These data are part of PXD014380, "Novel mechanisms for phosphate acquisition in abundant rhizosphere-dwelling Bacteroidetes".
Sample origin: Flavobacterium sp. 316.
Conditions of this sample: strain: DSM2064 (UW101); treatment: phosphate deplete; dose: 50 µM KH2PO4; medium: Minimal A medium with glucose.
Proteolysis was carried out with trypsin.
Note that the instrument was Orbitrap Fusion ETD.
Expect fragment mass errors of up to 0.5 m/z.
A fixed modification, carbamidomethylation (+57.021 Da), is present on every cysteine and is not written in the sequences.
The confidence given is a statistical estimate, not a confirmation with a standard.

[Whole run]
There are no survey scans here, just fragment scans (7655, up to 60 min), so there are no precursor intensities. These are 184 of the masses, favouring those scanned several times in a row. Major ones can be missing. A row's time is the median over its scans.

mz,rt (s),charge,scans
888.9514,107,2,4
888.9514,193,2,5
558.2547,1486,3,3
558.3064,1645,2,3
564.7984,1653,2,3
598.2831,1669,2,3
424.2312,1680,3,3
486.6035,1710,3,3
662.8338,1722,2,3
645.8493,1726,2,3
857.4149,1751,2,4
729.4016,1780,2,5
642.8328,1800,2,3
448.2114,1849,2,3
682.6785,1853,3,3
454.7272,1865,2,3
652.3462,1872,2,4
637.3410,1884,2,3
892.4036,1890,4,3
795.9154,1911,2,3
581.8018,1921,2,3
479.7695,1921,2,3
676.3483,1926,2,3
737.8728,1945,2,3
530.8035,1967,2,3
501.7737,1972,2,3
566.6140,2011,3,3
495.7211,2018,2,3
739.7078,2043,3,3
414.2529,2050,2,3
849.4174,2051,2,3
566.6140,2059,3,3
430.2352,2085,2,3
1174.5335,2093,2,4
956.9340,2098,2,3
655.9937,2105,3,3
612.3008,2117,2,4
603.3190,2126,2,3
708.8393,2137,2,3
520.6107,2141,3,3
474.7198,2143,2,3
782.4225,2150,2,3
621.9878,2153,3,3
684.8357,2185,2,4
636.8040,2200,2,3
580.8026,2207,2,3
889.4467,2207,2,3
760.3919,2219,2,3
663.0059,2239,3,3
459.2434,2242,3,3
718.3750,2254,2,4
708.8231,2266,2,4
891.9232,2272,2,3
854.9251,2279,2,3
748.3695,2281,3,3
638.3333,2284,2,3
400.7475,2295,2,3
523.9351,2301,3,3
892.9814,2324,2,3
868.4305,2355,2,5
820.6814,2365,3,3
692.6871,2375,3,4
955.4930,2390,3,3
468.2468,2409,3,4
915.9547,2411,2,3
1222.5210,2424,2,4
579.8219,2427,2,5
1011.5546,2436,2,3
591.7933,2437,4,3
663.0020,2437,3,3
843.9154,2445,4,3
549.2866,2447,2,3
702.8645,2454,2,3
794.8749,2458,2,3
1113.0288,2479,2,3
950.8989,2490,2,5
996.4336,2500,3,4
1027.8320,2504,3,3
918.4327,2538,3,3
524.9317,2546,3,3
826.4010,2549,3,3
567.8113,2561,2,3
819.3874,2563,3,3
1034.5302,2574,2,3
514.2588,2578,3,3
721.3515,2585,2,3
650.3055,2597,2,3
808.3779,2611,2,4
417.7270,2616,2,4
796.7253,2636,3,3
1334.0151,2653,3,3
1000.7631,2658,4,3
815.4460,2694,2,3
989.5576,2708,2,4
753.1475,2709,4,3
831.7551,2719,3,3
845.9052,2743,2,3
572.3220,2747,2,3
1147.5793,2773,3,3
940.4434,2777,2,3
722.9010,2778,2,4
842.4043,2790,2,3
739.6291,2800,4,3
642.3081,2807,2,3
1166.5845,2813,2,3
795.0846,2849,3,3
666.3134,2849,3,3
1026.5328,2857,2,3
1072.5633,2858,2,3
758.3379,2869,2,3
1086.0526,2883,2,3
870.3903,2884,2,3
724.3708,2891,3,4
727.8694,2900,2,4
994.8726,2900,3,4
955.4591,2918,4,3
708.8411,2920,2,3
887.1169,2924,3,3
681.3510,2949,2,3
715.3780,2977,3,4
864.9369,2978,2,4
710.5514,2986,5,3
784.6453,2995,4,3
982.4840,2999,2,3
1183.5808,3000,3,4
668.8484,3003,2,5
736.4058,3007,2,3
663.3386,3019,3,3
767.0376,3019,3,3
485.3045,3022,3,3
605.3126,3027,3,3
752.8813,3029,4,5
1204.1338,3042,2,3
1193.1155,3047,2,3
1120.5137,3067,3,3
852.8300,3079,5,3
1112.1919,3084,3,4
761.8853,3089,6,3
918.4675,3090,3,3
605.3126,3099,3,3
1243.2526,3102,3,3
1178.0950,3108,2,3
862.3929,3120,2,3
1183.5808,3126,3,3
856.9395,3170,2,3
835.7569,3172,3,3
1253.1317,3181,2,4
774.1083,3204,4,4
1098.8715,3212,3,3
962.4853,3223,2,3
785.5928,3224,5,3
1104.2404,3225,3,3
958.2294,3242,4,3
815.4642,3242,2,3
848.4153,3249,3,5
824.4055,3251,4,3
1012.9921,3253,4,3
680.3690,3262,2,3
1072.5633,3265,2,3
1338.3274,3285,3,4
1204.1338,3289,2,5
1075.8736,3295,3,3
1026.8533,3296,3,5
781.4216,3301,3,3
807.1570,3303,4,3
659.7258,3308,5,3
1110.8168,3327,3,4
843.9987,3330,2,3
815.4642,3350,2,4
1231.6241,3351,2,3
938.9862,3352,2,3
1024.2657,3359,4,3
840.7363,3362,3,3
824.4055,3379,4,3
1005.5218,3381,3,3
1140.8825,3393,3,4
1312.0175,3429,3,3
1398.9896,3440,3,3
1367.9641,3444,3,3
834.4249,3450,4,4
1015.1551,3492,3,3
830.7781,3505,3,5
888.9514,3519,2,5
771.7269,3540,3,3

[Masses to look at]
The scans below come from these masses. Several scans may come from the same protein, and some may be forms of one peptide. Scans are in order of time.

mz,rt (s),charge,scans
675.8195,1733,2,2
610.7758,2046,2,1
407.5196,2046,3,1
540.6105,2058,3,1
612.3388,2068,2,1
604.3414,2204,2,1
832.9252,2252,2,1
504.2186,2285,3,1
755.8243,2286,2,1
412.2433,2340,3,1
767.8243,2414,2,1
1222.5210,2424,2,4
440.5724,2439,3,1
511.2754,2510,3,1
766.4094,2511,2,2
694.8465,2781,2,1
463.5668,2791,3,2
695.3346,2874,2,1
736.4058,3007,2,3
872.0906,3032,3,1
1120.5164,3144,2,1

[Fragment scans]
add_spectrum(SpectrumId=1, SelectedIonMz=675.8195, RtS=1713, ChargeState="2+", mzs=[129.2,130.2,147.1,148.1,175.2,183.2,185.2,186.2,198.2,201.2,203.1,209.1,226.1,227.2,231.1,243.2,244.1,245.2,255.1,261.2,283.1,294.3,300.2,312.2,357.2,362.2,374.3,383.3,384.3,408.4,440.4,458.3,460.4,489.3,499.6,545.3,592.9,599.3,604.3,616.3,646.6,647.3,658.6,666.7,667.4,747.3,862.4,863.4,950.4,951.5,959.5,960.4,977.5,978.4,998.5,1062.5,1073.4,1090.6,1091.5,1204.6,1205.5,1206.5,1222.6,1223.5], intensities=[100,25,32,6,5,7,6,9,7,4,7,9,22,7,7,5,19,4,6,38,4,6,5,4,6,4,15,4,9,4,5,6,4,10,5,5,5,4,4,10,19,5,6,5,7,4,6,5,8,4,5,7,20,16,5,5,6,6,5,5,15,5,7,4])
Peptide matches: {"KGNTGAAM[+15.9949]DDLNK": 0.99}
Marked peaks: y1 (147.1); y2 (261.2); y3 (374.3); y4 (489.3); y5 (604.3); y9 (950.4); y12 (1222.6); b2 (186.2); b3 (300.2); b5 (458.3); b8 (747.3); b9 (862.4); b10 (977.5); b11 (1090.6); y1-H2O (129.2); y2-H2O (243.2); y2-NH3 (244.1); y3-NH3 (357.2); y12-NH3 (1205.5); b3-NH3 (283.1); b4-H2O (383.3); b4-NH3 (384.3); b10-H2O (959.5); b10-NH3 (960.4); b11-NH3 (1073.4); a11 (1062.5); y9 13C (951.5); b10 13C (978.4); b11 13C (1091.5); y12-NH3 13C (1206.5); y12 13C (1223.5)

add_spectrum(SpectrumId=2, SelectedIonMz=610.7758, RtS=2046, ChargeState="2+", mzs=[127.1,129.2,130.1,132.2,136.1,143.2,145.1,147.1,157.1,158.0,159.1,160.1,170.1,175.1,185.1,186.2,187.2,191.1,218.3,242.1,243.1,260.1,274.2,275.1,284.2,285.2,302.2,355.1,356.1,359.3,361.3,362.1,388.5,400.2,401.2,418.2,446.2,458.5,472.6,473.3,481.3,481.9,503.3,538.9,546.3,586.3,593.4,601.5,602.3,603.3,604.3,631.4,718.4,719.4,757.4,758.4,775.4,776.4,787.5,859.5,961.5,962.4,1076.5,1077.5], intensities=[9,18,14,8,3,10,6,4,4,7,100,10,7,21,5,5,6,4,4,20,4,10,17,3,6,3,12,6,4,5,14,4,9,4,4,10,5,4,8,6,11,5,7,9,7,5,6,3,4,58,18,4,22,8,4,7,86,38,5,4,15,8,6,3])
Peptide matches: {"GSDWGDGGKWR": 0.99}
Marked peaks: y1 (175.1); y2 (361.3); y4 (546.3); y5 (603.3); y5++ (302.2); y6 (718.4); y7 (775.4); y7++ (388.5); y8 (961.5); y8++ (481.3); y9 (1076.5); y9++ (538.9); b2 (145.1); b3 (260.1); b4 (446.2); b5 (503.3); y1-H2O (157.1); y1-NH3 (158.0); y5-NH3 (586.3); y7-H2O (757.4); y7-NH3 (758.4); b2-H2O (127.1); b3-H2O (242.1); a4 (418.2); imm(W) (159.1); y2 13C (362.1); y5 13C (604.3); y6 13C (719.4); y7 13C (776.4); y8 13C (962.4); y9 13C (1077.5)

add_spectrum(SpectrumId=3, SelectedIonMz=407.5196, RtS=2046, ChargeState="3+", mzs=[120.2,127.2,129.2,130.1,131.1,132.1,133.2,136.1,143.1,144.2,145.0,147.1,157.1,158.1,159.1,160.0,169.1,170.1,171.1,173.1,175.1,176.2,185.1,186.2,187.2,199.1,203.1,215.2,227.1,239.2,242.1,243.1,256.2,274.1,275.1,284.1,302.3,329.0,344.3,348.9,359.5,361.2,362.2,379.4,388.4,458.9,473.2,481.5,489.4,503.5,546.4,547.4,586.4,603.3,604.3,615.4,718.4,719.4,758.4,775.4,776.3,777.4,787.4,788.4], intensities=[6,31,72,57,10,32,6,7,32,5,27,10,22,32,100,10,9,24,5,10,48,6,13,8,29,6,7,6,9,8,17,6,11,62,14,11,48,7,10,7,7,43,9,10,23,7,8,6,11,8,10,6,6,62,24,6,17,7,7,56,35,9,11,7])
Same neutral mass as scan 2, at another charge and at about the same time. Recurring here: that scan's y1, y2, y4, y5, y5++, y6, y7 and y7++.
Peptide matches: {"GSDWGDGGKWR": 0.99}
Marked peaks: y1 (175.1); y2 (361.2); y3 (489.4); y4 (546.4); y5 (603.3); y5++ (302.3); y6 (718.4); y7 (775.4); y7++ (388.4); b2 (145.0); y1-H2O (157.1); y7-NH3 (758.4); b3-H2O (242.1); imm(W) (159.1); y2 13C (362.2); y5 13C (604.3); y6 13C (719.4); y7 13C (776.3)

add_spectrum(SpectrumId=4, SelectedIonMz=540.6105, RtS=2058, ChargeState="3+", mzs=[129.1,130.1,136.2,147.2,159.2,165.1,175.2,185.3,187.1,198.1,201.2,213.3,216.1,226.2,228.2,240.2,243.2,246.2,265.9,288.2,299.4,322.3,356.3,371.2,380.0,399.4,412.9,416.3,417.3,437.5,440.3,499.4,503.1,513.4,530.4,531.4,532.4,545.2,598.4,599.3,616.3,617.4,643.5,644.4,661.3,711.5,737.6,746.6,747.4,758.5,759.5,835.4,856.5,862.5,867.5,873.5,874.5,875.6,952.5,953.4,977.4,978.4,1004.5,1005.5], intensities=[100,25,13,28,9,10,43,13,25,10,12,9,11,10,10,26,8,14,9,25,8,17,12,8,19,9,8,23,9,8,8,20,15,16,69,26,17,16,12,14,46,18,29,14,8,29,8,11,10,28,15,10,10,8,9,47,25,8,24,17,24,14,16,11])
Relative to scan 1, this peptide measures about 269.19 Da heavier. Recurring here: scan 1's b9 and b10. Shifted by that mass: scan 1's y1 to 416.3 (y3 here), y2 to 530.4 (y4 here), y3 to 643.5 (y5 here), y4 to 758.5 (y6 here), y5 to 873.5 (y7 here).
Peptide matches: {"KGNTGAAM[+15.9949]DDLNKLR": 0.98}
Marked peaks: y1 (175.2); y2 (288.2); y3 (416.3); y4 (530.4); y5 (643.5); y5++ (322.3); y6 (758.5); y6++ (380.0); y7 (873.5); y7++ (437.5); y12++ (661.3); y14++ (746.6); b4++ (201.2); b9 (862.5); b10 (977.4); y4-NH3 (513.4); y7-NH3 (856.5); y14-H2O++ (737.6); b5-H2O (440.3); y4 13C (531.4); y5 13C (644.4); y6 13C (759.5); y7 13C (874.5); b10 13C (978.4)

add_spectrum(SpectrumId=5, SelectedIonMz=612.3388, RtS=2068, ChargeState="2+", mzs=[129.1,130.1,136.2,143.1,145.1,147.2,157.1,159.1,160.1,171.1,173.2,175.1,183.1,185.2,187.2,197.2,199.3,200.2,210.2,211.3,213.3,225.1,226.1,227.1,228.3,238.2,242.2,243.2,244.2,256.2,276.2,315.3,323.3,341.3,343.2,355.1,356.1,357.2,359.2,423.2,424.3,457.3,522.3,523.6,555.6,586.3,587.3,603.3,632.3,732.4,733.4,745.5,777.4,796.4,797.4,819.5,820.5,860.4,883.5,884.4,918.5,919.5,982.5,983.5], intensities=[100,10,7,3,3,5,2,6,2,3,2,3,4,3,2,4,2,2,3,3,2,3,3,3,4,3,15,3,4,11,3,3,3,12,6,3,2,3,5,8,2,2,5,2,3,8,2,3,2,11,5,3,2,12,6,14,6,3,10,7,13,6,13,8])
Peptide matches: {"IKVSPLYM[+15.9949]EK": 0.99}
Marked peaks: y1 (147.2); y2 (276.2); y3 (423.2); y4 (586.3); y6 (796.4); y7 (883.5); y8 (982.5); b2 (242.2); b3 (341.3); y1-H2O (129.1); b2-NH3 (225.1); b3-H2O (323.3); imm(Y) (136.2); y3 13C (424.3); y4 13C (587.3); y6 13C (797.4); y7 13C (884.4); y8 13C (983.5)

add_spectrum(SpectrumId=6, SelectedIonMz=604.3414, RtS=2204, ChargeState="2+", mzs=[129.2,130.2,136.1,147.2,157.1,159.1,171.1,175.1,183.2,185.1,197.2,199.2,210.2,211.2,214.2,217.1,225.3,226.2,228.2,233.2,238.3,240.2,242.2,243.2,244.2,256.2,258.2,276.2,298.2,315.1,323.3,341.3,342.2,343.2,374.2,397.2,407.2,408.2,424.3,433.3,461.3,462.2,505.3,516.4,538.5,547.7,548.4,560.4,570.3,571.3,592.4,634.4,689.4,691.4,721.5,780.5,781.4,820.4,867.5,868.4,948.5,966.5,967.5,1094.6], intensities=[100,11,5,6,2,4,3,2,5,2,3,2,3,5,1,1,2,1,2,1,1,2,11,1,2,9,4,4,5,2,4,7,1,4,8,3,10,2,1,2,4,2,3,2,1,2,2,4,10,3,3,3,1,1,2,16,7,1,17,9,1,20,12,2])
Compared with scan 5, this peptide measures about 15.99 Da lighter. Shared peaks include that scan's b2, b3, y1 and y2. Moved by the same mass: that scan's y3 to 407.2, y4 to 570.3, y6 to 780.5, y7 to 867.5, y8 to 966.5.
Peptide matches: {"IKVSPLYMEK": 0.99}
Marked peaks: y1 (147.2); y2 (276.2); y3 (407.2); y4 (570.3); y6 (780.5); y7 (867.5); y8 (966.5); b2 (242.2); b3 (341.3); y1-H2O (129.2); y2-H2O (258.2); b3-H2O (323.3); imm(Y) (136.1); y3 13C (408.2); y4 13C (571.3); y6 13C (781.4); y7 13C (868.4); y8 13C (967.5)

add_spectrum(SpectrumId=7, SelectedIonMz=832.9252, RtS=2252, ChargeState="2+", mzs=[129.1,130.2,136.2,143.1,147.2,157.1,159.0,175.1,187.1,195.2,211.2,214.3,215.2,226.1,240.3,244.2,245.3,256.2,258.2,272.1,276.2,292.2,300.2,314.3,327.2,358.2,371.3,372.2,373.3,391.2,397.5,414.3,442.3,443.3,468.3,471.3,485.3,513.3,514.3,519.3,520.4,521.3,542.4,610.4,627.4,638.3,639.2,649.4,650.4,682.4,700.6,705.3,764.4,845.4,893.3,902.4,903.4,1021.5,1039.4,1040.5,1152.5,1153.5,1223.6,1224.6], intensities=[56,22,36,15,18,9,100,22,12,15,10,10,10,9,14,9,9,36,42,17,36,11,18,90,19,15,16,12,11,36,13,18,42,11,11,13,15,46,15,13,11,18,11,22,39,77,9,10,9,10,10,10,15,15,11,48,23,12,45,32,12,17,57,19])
Peptide matches: {"AALWAIHGYYKDEK": 0.99}
Marked peaks: y1 (147.2); y2 (276.2); y3 (391.2); y4 (519.3); y5 (682.4); y6 (845.4); y7 (902.4); y8 (1039.4); y9 (1152.5); y10 (1223.6); y11++ (705.3); b2 (143.1); b3 (256.2); b4 (442.3); b5 (513.3); y1-H2O (129.1); y2-H2O (258.2); y8-H2O (1021.5); a4 (414.3); a5 (485.3); imm(Y) (136.2); imm(W) (159.0); b4 13C (443.3); b5 13C (514.3); y7 13C (903.4); y8 13C (1040.5); y10 13C (1224.6)

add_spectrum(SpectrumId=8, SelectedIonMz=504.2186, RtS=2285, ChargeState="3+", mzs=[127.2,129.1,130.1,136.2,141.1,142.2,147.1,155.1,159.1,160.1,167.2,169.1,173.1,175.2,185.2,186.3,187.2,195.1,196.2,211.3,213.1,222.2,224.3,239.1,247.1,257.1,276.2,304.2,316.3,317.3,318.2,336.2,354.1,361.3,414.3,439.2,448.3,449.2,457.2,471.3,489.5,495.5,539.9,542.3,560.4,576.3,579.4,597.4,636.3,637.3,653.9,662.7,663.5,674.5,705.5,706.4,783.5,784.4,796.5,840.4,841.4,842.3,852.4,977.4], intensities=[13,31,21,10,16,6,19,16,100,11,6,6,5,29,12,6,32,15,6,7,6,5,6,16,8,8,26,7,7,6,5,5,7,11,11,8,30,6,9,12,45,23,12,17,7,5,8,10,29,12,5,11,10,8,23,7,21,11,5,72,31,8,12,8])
Peptide matches: {"DAMDTHGFGMSSVR": 0.99}
Marked peaks: y1 (175.2); y3 (361.3); y4 (448.3); y5 (579.4); y6 (636.3); y7 (783.5); y8 (840.4); y9 (977.4); y9++ (489.5); y10++ (539.9); y11++ (597.4); b2 (187.2); b6++ (336.2); y2-NH3 (257.1); y12-H2O++ (653.9); b2-H2O (169.1); a2 (159.1); y4 13C (449.2); y6 13C (637.3); y7 13C (784.4); y8 13C (841.4)

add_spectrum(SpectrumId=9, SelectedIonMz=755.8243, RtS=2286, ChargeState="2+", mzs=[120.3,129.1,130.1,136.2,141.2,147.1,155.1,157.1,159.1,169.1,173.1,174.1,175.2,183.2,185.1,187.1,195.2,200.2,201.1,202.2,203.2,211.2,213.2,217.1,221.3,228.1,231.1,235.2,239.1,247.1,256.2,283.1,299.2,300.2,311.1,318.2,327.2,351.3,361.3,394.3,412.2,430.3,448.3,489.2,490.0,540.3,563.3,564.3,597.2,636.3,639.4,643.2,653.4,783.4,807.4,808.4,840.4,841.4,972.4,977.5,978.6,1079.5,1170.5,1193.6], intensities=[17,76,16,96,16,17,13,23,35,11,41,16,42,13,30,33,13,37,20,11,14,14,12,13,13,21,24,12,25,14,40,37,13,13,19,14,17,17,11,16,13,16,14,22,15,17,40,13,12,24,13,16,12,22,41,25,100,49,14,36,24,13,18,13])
Same neutral mass as scan 8, at another charge and at about the same time. Shared peaks include scan 8's y1, y3, y4, y6, y7, y8, y9 and y9++.
Peptide matches: {"DAMDTHGFGMSSVR": 0.99}
Marked peaks: y1 (175.2); y3 (361.3); y4 (448.3); y6 (636.3); y7 (783.4); y8 (840.4); y9 (977.5); y9++ (489.2); y11 (1193.6); b2 (187.1); b3 (318.2); y1-H2O (157.1); y2-H2O (256.2); b2-H2O (169.1); b3-H2O (300.2); a2 (159.1); a6 (643.2); y8 13C (841.4); y9 13C (978.6)

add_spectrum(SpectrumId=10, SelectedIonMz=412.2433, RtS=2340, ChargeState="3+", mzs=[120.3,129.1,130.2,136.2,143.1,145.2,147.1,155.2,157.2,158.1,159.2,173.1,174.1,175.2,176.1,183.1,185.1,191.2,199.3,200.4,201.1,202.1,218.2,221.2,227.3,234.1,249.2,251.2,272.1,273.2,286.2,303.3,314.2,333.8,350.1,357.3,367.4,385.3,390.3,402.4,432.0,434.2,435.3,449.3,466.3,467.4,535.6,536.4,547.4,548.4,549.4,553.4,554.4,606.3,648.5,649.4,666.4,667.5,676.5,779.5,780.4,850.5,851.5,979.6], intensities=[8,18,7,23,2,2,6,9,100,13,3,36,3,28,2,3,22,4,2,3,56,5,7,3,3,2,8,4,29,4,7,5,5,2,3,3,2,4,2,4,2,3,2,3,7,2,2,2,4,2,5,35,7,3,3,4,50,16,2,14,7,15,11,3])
Peptide matches: {"AIAEAILSYKR": 0.99}
Marked peaks: y1 (175.2); y2 (303.3); y3 (466.3); y4 (553.4); y5 (666.4); y5++ (333.8); y6 (779.5); y6++ (390.3); y7 (850.5); y8 (979.6); b2 (185.1); b4 (385.3); y2-NH3 (286.2); y5-NH3 (649.4); a4 (357.3); a2 or y1-H2O (157.2); imm(Y) (136.2); y3 13C (467.4); y4 13C (554.4); y5 13C (667.5); y6 13C (780.4)

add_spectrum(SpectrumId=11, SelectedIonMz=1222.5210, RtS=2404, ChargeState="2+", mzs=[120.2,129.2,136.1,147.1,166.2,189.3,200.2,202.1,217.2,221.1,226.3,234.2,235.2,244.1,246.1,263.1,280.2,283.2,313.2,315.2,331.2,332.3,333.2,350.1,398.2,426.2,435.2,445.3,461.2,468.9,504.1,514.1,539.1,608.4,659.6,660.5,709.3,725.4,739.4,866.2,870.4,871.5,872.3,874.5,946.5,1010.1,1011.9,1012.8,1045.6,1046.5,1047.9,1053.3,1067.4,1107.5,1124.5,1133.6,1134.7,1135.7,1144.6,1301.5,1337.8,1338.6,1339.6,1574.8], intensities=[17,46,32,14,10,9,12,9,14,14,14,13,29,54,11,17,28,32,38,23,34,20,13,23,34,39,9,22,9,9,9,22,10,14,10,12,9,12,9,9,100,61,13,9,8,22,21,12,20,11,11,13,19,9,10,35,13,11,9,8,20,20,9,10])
Peptide matches: none found

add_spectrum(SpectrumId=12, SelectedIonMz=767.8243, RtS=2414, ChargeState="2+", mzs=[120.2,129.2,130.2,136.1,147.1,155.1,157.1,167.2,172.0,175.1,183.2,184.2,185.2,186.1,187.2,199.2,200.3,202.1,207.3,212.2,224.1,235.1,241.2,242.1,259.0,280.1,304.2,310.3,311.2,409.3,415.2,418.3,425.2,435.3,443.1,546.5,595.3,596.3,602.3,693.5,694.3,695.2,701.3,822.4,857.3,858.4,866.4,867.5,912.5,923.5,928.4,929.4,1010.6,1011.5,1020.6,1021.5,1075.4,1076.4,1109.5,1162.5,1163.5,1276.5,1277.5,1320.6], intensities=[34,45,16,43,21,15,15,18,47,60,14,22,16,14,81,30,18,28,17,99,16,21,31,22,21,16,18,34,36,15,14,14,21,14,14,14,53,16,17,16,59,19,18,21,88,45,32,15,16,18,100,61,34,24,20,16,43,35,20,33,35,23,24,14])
Peptide matches: {"NGSNSFAYVCMER": 0.99}
Marked peaks: y1 (175.1); y2 (304.2); y3 (435.3); y4 (595.3); y5 (694.3); y6 (857.3); y7 (928.4); y8 (1075.4); y9 (1162.5); y10 (1276.5); b2 (172.0); b3 (259.0); y1-H2O (157.1); y3-NH3 (418.3); b2-NH3 (155.1); b5-NH3 (443.1); b9-NH3 (923.5); a9 (912.5); imm(F) (120.2); imm(Y) (136.1); y4 13C (596.3); y5 13C (695.2); y6 13C (858.4); y7 13C (929.4); y8 13C (1076.4)

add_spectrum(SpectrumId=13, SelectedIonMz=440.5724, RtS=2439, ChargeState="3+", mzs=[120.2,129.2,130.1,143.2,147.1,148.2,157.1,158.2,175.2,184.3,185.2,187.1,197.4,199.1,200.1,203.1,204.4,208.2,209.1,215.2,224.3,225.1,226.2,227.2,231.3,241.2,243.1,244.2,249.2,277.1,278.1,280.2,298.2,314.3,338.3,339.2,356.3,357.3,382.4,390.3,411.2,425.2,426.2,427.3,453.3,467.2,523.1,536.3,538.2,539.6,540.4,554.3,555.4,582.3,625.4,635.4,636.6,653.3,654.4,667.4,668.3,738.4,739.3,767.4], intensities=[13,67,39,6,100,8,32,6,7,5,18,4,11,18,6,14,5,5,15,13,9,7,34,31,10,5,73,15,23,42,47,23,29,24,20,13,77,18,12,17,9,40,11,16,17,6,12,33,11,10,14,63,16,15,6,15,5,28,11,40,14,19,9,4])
Peptide matches: {"NKIPEAIEFMK": 0.99}
Marked peaks: y1 (147.1); y2 (278.1); y3 (425.2); y4 (554.3); y5 (667.4); y6 (738.4); b2 (243.1); b3 (356.3); b4 (453.3); b5 (582.3); b6 (653.3); b3-H2O (338.3); a2 (215.2); imm(F) (120.2); b3 13C (357.3); y3 13C (426.2); y4 13C (555.4); b6 13C (654.4); y5 13C (668.3); y6 13C (739.3)

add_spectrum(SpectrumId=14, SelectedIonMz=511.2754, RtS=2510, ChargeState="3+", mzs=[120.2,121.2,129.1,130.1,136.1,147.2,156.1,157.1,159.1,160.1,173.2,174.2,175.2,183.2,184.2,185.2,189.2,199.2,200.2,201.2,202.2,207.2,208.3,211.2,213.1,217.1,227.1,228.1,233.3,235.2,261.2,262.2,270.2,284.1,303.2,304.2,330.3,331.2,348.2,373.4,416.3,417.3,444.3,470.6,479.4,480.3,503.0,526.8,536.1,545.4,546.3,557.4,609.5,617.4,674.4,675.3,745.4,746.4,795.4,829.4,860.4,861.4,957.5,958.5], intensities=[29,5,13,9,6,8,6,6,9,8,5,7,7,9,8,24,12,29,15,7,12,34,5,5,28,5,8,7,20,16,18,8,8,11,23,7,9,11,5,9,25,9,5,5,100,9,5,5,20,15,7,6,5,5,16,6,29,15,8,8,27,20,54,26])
Peptide matches: unidentified

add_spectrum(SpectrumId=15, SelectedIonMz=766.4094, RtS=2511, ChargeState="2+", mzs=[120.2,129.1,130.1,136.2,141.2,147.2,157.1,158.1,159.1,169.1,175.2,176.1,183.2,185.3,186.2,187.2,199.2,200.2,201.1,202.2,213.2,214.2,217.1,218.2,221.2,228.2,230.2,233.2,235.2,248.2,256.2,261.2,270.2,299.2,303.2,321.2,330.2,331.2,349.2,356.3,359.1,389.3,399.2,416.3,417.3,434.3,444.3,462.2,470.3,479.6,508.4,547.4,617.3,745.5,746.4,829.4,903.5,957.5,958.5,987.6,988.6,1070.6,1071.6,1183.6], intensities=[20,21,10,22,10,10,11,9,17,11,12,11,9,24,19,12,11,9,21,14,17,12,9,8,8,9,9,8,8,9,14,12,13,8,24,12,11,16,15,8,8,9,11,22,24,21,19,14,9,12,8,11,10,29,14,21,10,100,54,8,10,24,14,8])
Peptide matches: none found

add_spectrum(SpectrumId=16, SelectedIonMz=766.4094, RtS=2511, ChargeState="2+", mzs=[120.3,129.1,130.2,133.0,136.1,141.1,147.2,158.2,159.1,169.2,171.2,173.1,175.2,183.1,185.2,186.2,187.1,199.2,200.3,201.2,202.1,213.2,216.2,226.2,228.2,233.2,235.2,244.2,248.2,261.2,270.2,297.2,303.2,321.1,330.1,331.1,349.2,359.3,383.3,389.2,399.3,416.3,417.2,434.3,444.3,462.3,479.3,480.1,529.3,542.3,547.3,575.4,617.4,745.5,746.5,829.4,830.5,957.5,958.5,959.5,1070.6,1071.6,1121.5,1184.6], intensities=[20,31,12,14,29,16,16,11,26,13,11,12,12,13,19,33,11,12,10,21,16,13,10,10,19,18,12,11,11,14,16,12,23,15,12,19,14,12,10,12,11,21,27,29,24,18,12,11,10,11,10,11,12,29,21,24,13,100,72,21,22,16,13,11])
Peptide matches: none found

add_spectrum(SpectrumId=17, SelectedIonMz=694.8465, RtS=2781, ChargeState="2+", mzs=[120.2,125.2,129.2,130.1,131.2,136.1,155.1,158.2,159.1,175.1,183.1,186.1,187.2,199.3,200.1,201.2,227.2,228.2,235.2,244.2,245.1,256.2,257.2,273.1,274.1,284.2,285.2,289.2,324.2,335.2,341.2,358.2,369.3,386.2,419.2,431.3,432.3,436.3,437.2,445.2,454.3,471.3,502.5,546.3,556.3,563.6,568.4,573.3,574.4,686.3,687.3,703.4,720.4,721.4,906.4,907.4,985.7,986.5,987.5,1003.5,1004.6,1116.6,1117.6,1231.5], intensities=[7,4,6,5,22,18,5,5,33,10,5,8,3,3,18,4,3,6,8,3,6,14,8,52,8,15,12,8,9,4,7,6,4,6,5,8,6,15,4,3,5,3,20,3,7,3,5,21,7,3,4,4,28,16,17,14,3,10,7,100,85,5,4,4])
Peptide matches: {"SANLPWFHFNR": 0.99}
Marked peaks: y1 (175.1); y2 (289.2); y3 (436.3); y4 (573.3); y5 (720.4); y6 (906.4); y7 (1003.5); y7++ (502.5); y8 (1116.6); b3 (273.1); b4 (386.2); y1-NH3 (158.2); y3-NH3 (419.2); y4-NH3 (556.3); y5-NH3 (703.4); y7-NH3 (986.5); b3-NH3 (256.2); b4-NH3 (369.3); a2 (131.2); a3 (245.1); a4 (358.2); imm(F) (120.2); y3 13C (437.2); y4 13C (574.4); y5 13C (721.4); y7-NH3 13C (987.5); y8 13C (1117.6)

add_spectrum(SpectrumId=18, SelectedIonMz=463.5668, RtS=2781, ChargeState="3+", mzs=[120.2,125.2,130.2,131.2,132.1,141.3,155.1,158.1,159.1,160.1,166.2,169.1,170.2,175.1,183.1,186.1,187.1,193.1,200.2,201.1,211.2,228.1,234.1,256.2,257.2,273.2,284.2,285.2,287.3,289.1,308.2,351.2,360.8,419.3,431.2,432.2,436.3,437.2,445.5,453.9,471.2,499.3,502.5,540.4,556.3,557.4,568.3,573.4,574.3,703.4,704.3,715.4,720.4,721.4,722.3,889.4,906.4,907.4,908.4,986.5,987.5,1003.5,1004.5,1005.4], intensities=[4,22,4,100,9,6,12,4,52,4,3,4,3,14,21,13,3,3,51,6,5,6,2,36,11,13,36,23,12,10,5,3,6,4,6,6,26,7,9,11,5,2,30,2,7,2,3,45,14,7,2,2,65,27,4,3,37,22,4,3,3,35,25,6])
The same neutral mass as scan 17, at another charge and at about the same time. Recurring here: scan 17's y1, y2, y3, y4, y5, y6, y7 and y7++.
Peptide matches: {"SANLPWFHFNR": 0.99}
Marked peaks: y1 (175.1); y2 (289.1); y3 (436.3); y4 (573.4); y4++ (287.3); y5 (720.4); y5++ (360.8); y6 (906.4); y6++ (453.9); y7 (1003.5); y7++ (502.5); b3 (273.2); y1-NH3 (158.1); y3-NH3 (419.3); y4-NH3 (556.3); y5-NH3 (703.4); y6-NH3 (889.4); y6-NH3++ (445.5); y7-NH3 (986.5); a2 (131.2); imm(F) (120.2); y3 13C (437.2); y4-NH3 13C (557.4); y4 13C (574.3); y5-NH3 13C (704.3); y5 13C (721.4); y6 13C (907.4); y7-NH3 13C (987.5); y7 13C (1004.5)

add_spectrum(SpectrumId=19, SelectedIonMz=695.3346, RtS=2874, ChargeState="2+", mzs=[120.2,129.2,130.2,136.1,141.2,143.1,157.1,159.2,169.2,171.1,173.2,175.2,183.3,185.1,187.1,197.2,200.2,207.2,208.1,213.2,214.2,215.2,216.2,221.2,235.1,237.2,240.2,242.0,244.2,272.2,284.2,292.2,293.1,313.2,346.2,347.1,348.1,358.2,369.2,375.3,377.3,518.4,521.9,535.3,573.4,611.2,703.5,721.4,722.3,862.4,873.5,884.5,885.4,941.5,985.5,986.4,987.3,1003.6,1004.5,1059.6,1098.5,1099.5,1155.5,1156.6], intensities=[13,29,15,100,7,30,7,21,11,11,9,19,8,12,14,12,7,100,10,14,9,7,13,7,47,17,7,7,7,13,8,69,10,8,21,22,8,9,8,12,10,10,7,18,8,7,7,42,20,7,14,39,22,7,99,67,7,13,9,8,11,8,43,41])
Peptide matches: {"AYGITYWCLSR": 0.99}
Marked peaks: y1 (175.2); y3 (375.3); y4 (535.3); y5 (721.4); y6 (884.5); y7 (985.5); y8 (1098.5); y9 (1155.5); b2 (235.1); b3 (292.2); y1-H2O (157.1); y2-H2O (244.2); y3-NH3 (358.2); y5-H2O (703.5); a2 (207.2); a4 (377.3); imm(Y) (136.1); imm(W) (159.2); y5 13C (722.3); y6 13C (885.4); y7 13C (986.4); y8 13C (1099.5)

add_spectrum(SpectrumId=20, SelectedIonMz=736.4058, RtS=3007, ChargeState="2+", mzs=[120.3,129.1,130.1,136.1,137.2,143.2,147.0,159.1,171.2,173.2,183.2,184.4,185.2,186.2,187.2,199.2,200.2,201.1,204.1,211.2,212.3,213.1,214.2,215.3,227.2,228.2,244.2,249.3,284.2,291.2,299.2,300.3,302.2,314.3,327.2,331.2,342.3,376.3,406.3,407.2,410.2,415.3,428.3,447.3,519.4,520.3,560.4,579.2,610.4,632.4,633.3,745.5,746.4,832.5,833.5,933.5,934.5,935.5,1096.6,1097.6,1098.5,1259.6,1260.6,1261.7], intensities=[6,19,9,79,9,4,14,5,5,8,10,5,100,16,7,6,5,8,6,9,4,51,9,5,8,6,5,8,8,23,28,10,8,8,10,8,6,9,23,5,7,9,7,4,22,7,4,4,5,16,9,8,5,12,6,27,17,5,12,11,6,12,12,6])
Peptide matches: {"VIYYTSLLIDSGK": 0.99}
Marked peaks: y1 (147.0); y2 (204.1); y3 (291.2); y4 (406.3); y5 (519.4); y6 (632.4); y7 (745.5); y8 (832.5); y9 (933.5); y10 (1096.6); y11 (1259.6); b2 (213.1); b3 (376.3); y1-H2O (129.1); a2 (185.2); imm(Y) (136.1); y4 13C (407.2); y5 13C (520.3); y7 13C (746.4); y8 13C (833.5); y9 13C (934.5); y11 13C (1260.6)

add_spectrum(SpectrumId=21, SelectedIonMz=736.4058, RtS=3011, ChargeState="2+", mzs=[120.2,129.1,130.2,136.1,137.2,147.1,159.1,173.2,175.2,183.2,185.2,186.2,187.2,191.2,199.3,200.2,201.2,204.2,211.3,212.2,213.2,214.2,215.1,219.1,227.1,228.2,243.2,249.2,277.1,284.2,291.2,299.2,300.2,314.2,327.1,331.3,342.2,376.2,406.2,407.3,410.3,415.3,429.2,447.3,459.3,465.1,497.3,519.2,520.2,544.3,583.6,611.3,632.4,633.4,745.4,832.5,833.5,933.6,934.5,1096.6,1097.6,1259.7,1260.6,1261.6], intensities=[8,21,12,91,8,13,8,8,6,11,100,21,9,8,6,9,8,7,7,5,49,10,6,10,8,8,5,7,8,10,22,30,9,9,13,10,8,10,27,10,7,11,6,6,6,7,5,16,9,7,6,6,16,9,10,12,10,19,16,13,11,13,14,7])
Same precursor as scan 20 and at about the same time. The peaks in common include scan 20's y4, y5, y6, y7, y8, y9, y10 and y11.
Peptide matches: {"VIYYTSLLIDSGK": 0.99}
Marked peaks: y1 (147.1); y2 (204.2); y3 (291.2); y4 (406.2); y5 (519.2); y6 (632.4); y7 (745.4); y8 (832.5); y9 (933.6); y10 (1096.6); y11 (1259.7); b2 (213.2); b3 (376.2); y1-H2O (129.1); a2 (185.2); imm(Y) (136.1); y4 13C (407.3); y10 13C (1097.6)

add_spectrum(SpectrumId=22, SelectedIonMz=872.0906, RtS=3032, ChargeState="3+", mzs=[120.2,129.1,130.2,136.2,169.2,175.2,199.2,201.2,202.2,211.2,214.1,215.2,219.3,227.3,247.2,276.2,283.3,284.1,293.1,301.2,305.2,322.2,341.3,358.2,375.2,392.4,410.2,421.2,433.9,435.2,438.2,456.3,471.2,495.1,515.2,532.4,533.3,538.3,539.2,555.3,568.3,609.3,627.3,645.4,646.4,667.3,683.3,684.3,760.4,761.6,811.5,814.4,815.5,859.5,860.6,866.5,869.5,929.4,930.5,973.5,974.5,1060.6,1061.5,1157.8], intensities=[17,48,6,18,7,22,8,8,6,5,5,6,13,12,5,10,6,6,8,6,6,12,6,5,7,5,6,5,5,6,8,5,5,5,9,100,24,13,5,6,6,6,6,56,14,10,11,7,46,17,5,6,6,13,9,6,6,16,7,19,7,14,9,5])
Peptide matches: {"VFKYEFDPEGGNGNSNVDIPLFR": 0.99}
Marked peaks: y1 (175.2); y2 (322.2); y3 (435.2); y4 (532.4); y5 (645.4); y6 (760.4); y7 (859.5); y8 (973.5); y9 (1060.6); b2 (247.2); b3 (375.2); b4 (538.3); b5 (667.3); b6 (814.4); b7 (929.4); y2-NH3 (305.2); y4-NH3 (515.2); b3-NH3 (358.2); b12-H2O++ (683.3); b16-H2O++ (869.5); a2 (219.3); imm(F) (120.2); imm(Y) (136.2); y4 13C (533.3); b4 13C (539.2); y5 13C (646.4); y6 13C (761.6); y7 13C (860.6); b7 13C (930.5); y9 13C (1061.5)

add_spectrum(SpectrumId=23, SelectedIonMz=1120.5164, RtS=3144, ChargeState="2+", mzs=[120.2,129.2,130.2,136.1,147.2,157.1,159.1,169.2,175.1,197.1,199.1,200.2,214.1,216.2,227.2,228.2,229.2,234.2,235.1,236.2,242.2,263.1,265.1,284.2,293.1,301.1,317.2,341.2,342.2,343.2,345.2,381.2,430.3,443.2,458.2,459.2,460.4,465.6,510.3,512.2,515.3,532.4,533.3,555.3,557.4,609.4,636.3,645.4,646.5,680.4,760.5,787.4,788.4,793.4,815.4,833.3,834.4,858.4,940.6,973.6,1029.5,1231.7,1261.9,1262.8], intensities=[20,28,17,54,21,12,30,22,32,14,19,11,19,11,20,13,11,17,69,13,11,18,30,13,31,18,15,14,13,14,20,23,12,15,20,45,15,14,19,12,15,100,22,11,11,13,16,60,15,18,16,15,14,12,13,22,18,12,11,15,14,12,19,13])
Compared with scan 22, the neutral mass is about 374.23 Da lighter. Shared peaks include that scan's y1, y4, y5, y6 and y8. Moved by the same mass: scan 22's b5 to 293.1 (b2 here), b7 to 555.3 (b4 here).
Peptide matches: {"YEFDPEGGNGNSNVDIPLFR": 0.90}
Marked peaks: y1 (175.1); y4 (532.4); y5 (645.4); y6 (760.5); y8 (973.6); y11 (1231.7); b2 (293.1); b4 (555.3); y1-H2O (157.1); y4-NH3 (515.3); a2 (265.1); imm(F) (120.2); y4 13C (533.3); y5 13C (646.5)

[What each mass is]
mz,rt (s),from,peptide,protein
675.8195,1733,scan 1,KGNTGAAM[+15.9949]DDLNK,RagB/SusD domain protein (A0A444VVA3)
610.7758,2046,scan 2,GSDWGDGGKWR,RagB/SusD domain protein (A0A444VVA3)
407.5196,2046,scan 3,GSDWGDGGKWR,RagB/SusD domain protein (A0A444VVA3)
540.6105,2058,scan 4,KGNTGAAM[+15.9949]DDLNKLR,RagB/SusD domain protein (A0A444VVA3)
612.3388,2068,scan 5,IKVSPLYM[+15.9949]EK,RagB/SusD domain protein (A0A444VVA3)
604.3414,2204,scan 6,IKVSPLYMEK,RagB/SusD domain protein (A0A444VVA3)
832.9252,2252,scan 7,AALWAIHGYYKDEK,Uncharacterized protein (A0ABY0M2K4)
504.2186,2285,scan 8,DAMDTHGFGMSSVR,a variant or close relative of kbl
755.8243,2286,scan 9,DAMDTHGFGMSSVR,a variant or close relative of kbl
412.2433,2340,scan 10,AIAEAILSYKR,N-acetylmuramoyl-L-alanine amidase (A0ABY0LSR1)
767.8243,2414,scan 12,NGSNSFAYVCMER,RagB/SusD domain protein (A0A444VVA3)
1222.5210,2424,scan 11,unlabelled,-
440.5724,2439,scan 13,NKIPEAIEFMK,Uncharacterized protein (A0ABY0M2K4)
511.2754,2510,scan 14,unlabelled,-
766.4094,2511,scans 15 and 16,unlabelled,-
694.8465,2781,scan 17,SANLPWFHFNR,RagB/SusD domain protein (A0A444VVA3)
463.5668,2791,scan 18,SANLPWFHFNR,RagB/SusD domain protein (A0A444VVA3)
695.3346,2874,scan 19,AYGITYWCLSR,Asparagine synthetase B (A0AAC9D321)
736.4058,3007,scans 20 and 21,VIYYTSLLIDSGK,RagB/SusD domain protein (A0A444VVA3)
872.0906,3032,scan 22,VFKYEFDPEGGNGNSNVDIPLFR,RagB/SusD domain protein (A0A444VVA3)
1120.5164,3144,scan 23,YEFDPEGGNGNSNVDIPLFR,RagB/SusD domain protein (A0A444VVA3)

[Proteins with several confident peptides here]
- Scans 1, 2, 3, 4, 5, 6, 12, 17, 18, 20, 21, 22 and 23: 9 peptides of RagB/SusD domain protein (NU08_3361, A0A444VVA3, Flavobacterium anhuiense). These scans cover residues 82-92, 254-266, 300-312, 375-385, 410-419, 452-474 and 489-503 of its 589 residues.
- Scans 7 and 13: 2 peptides of Uncharacterized protein (SAMN02927916_4207, A0ABY0M2K4, Flavobacterium anhuiense). These scans cover residues 308-321 and 579-589 of its 786 residues.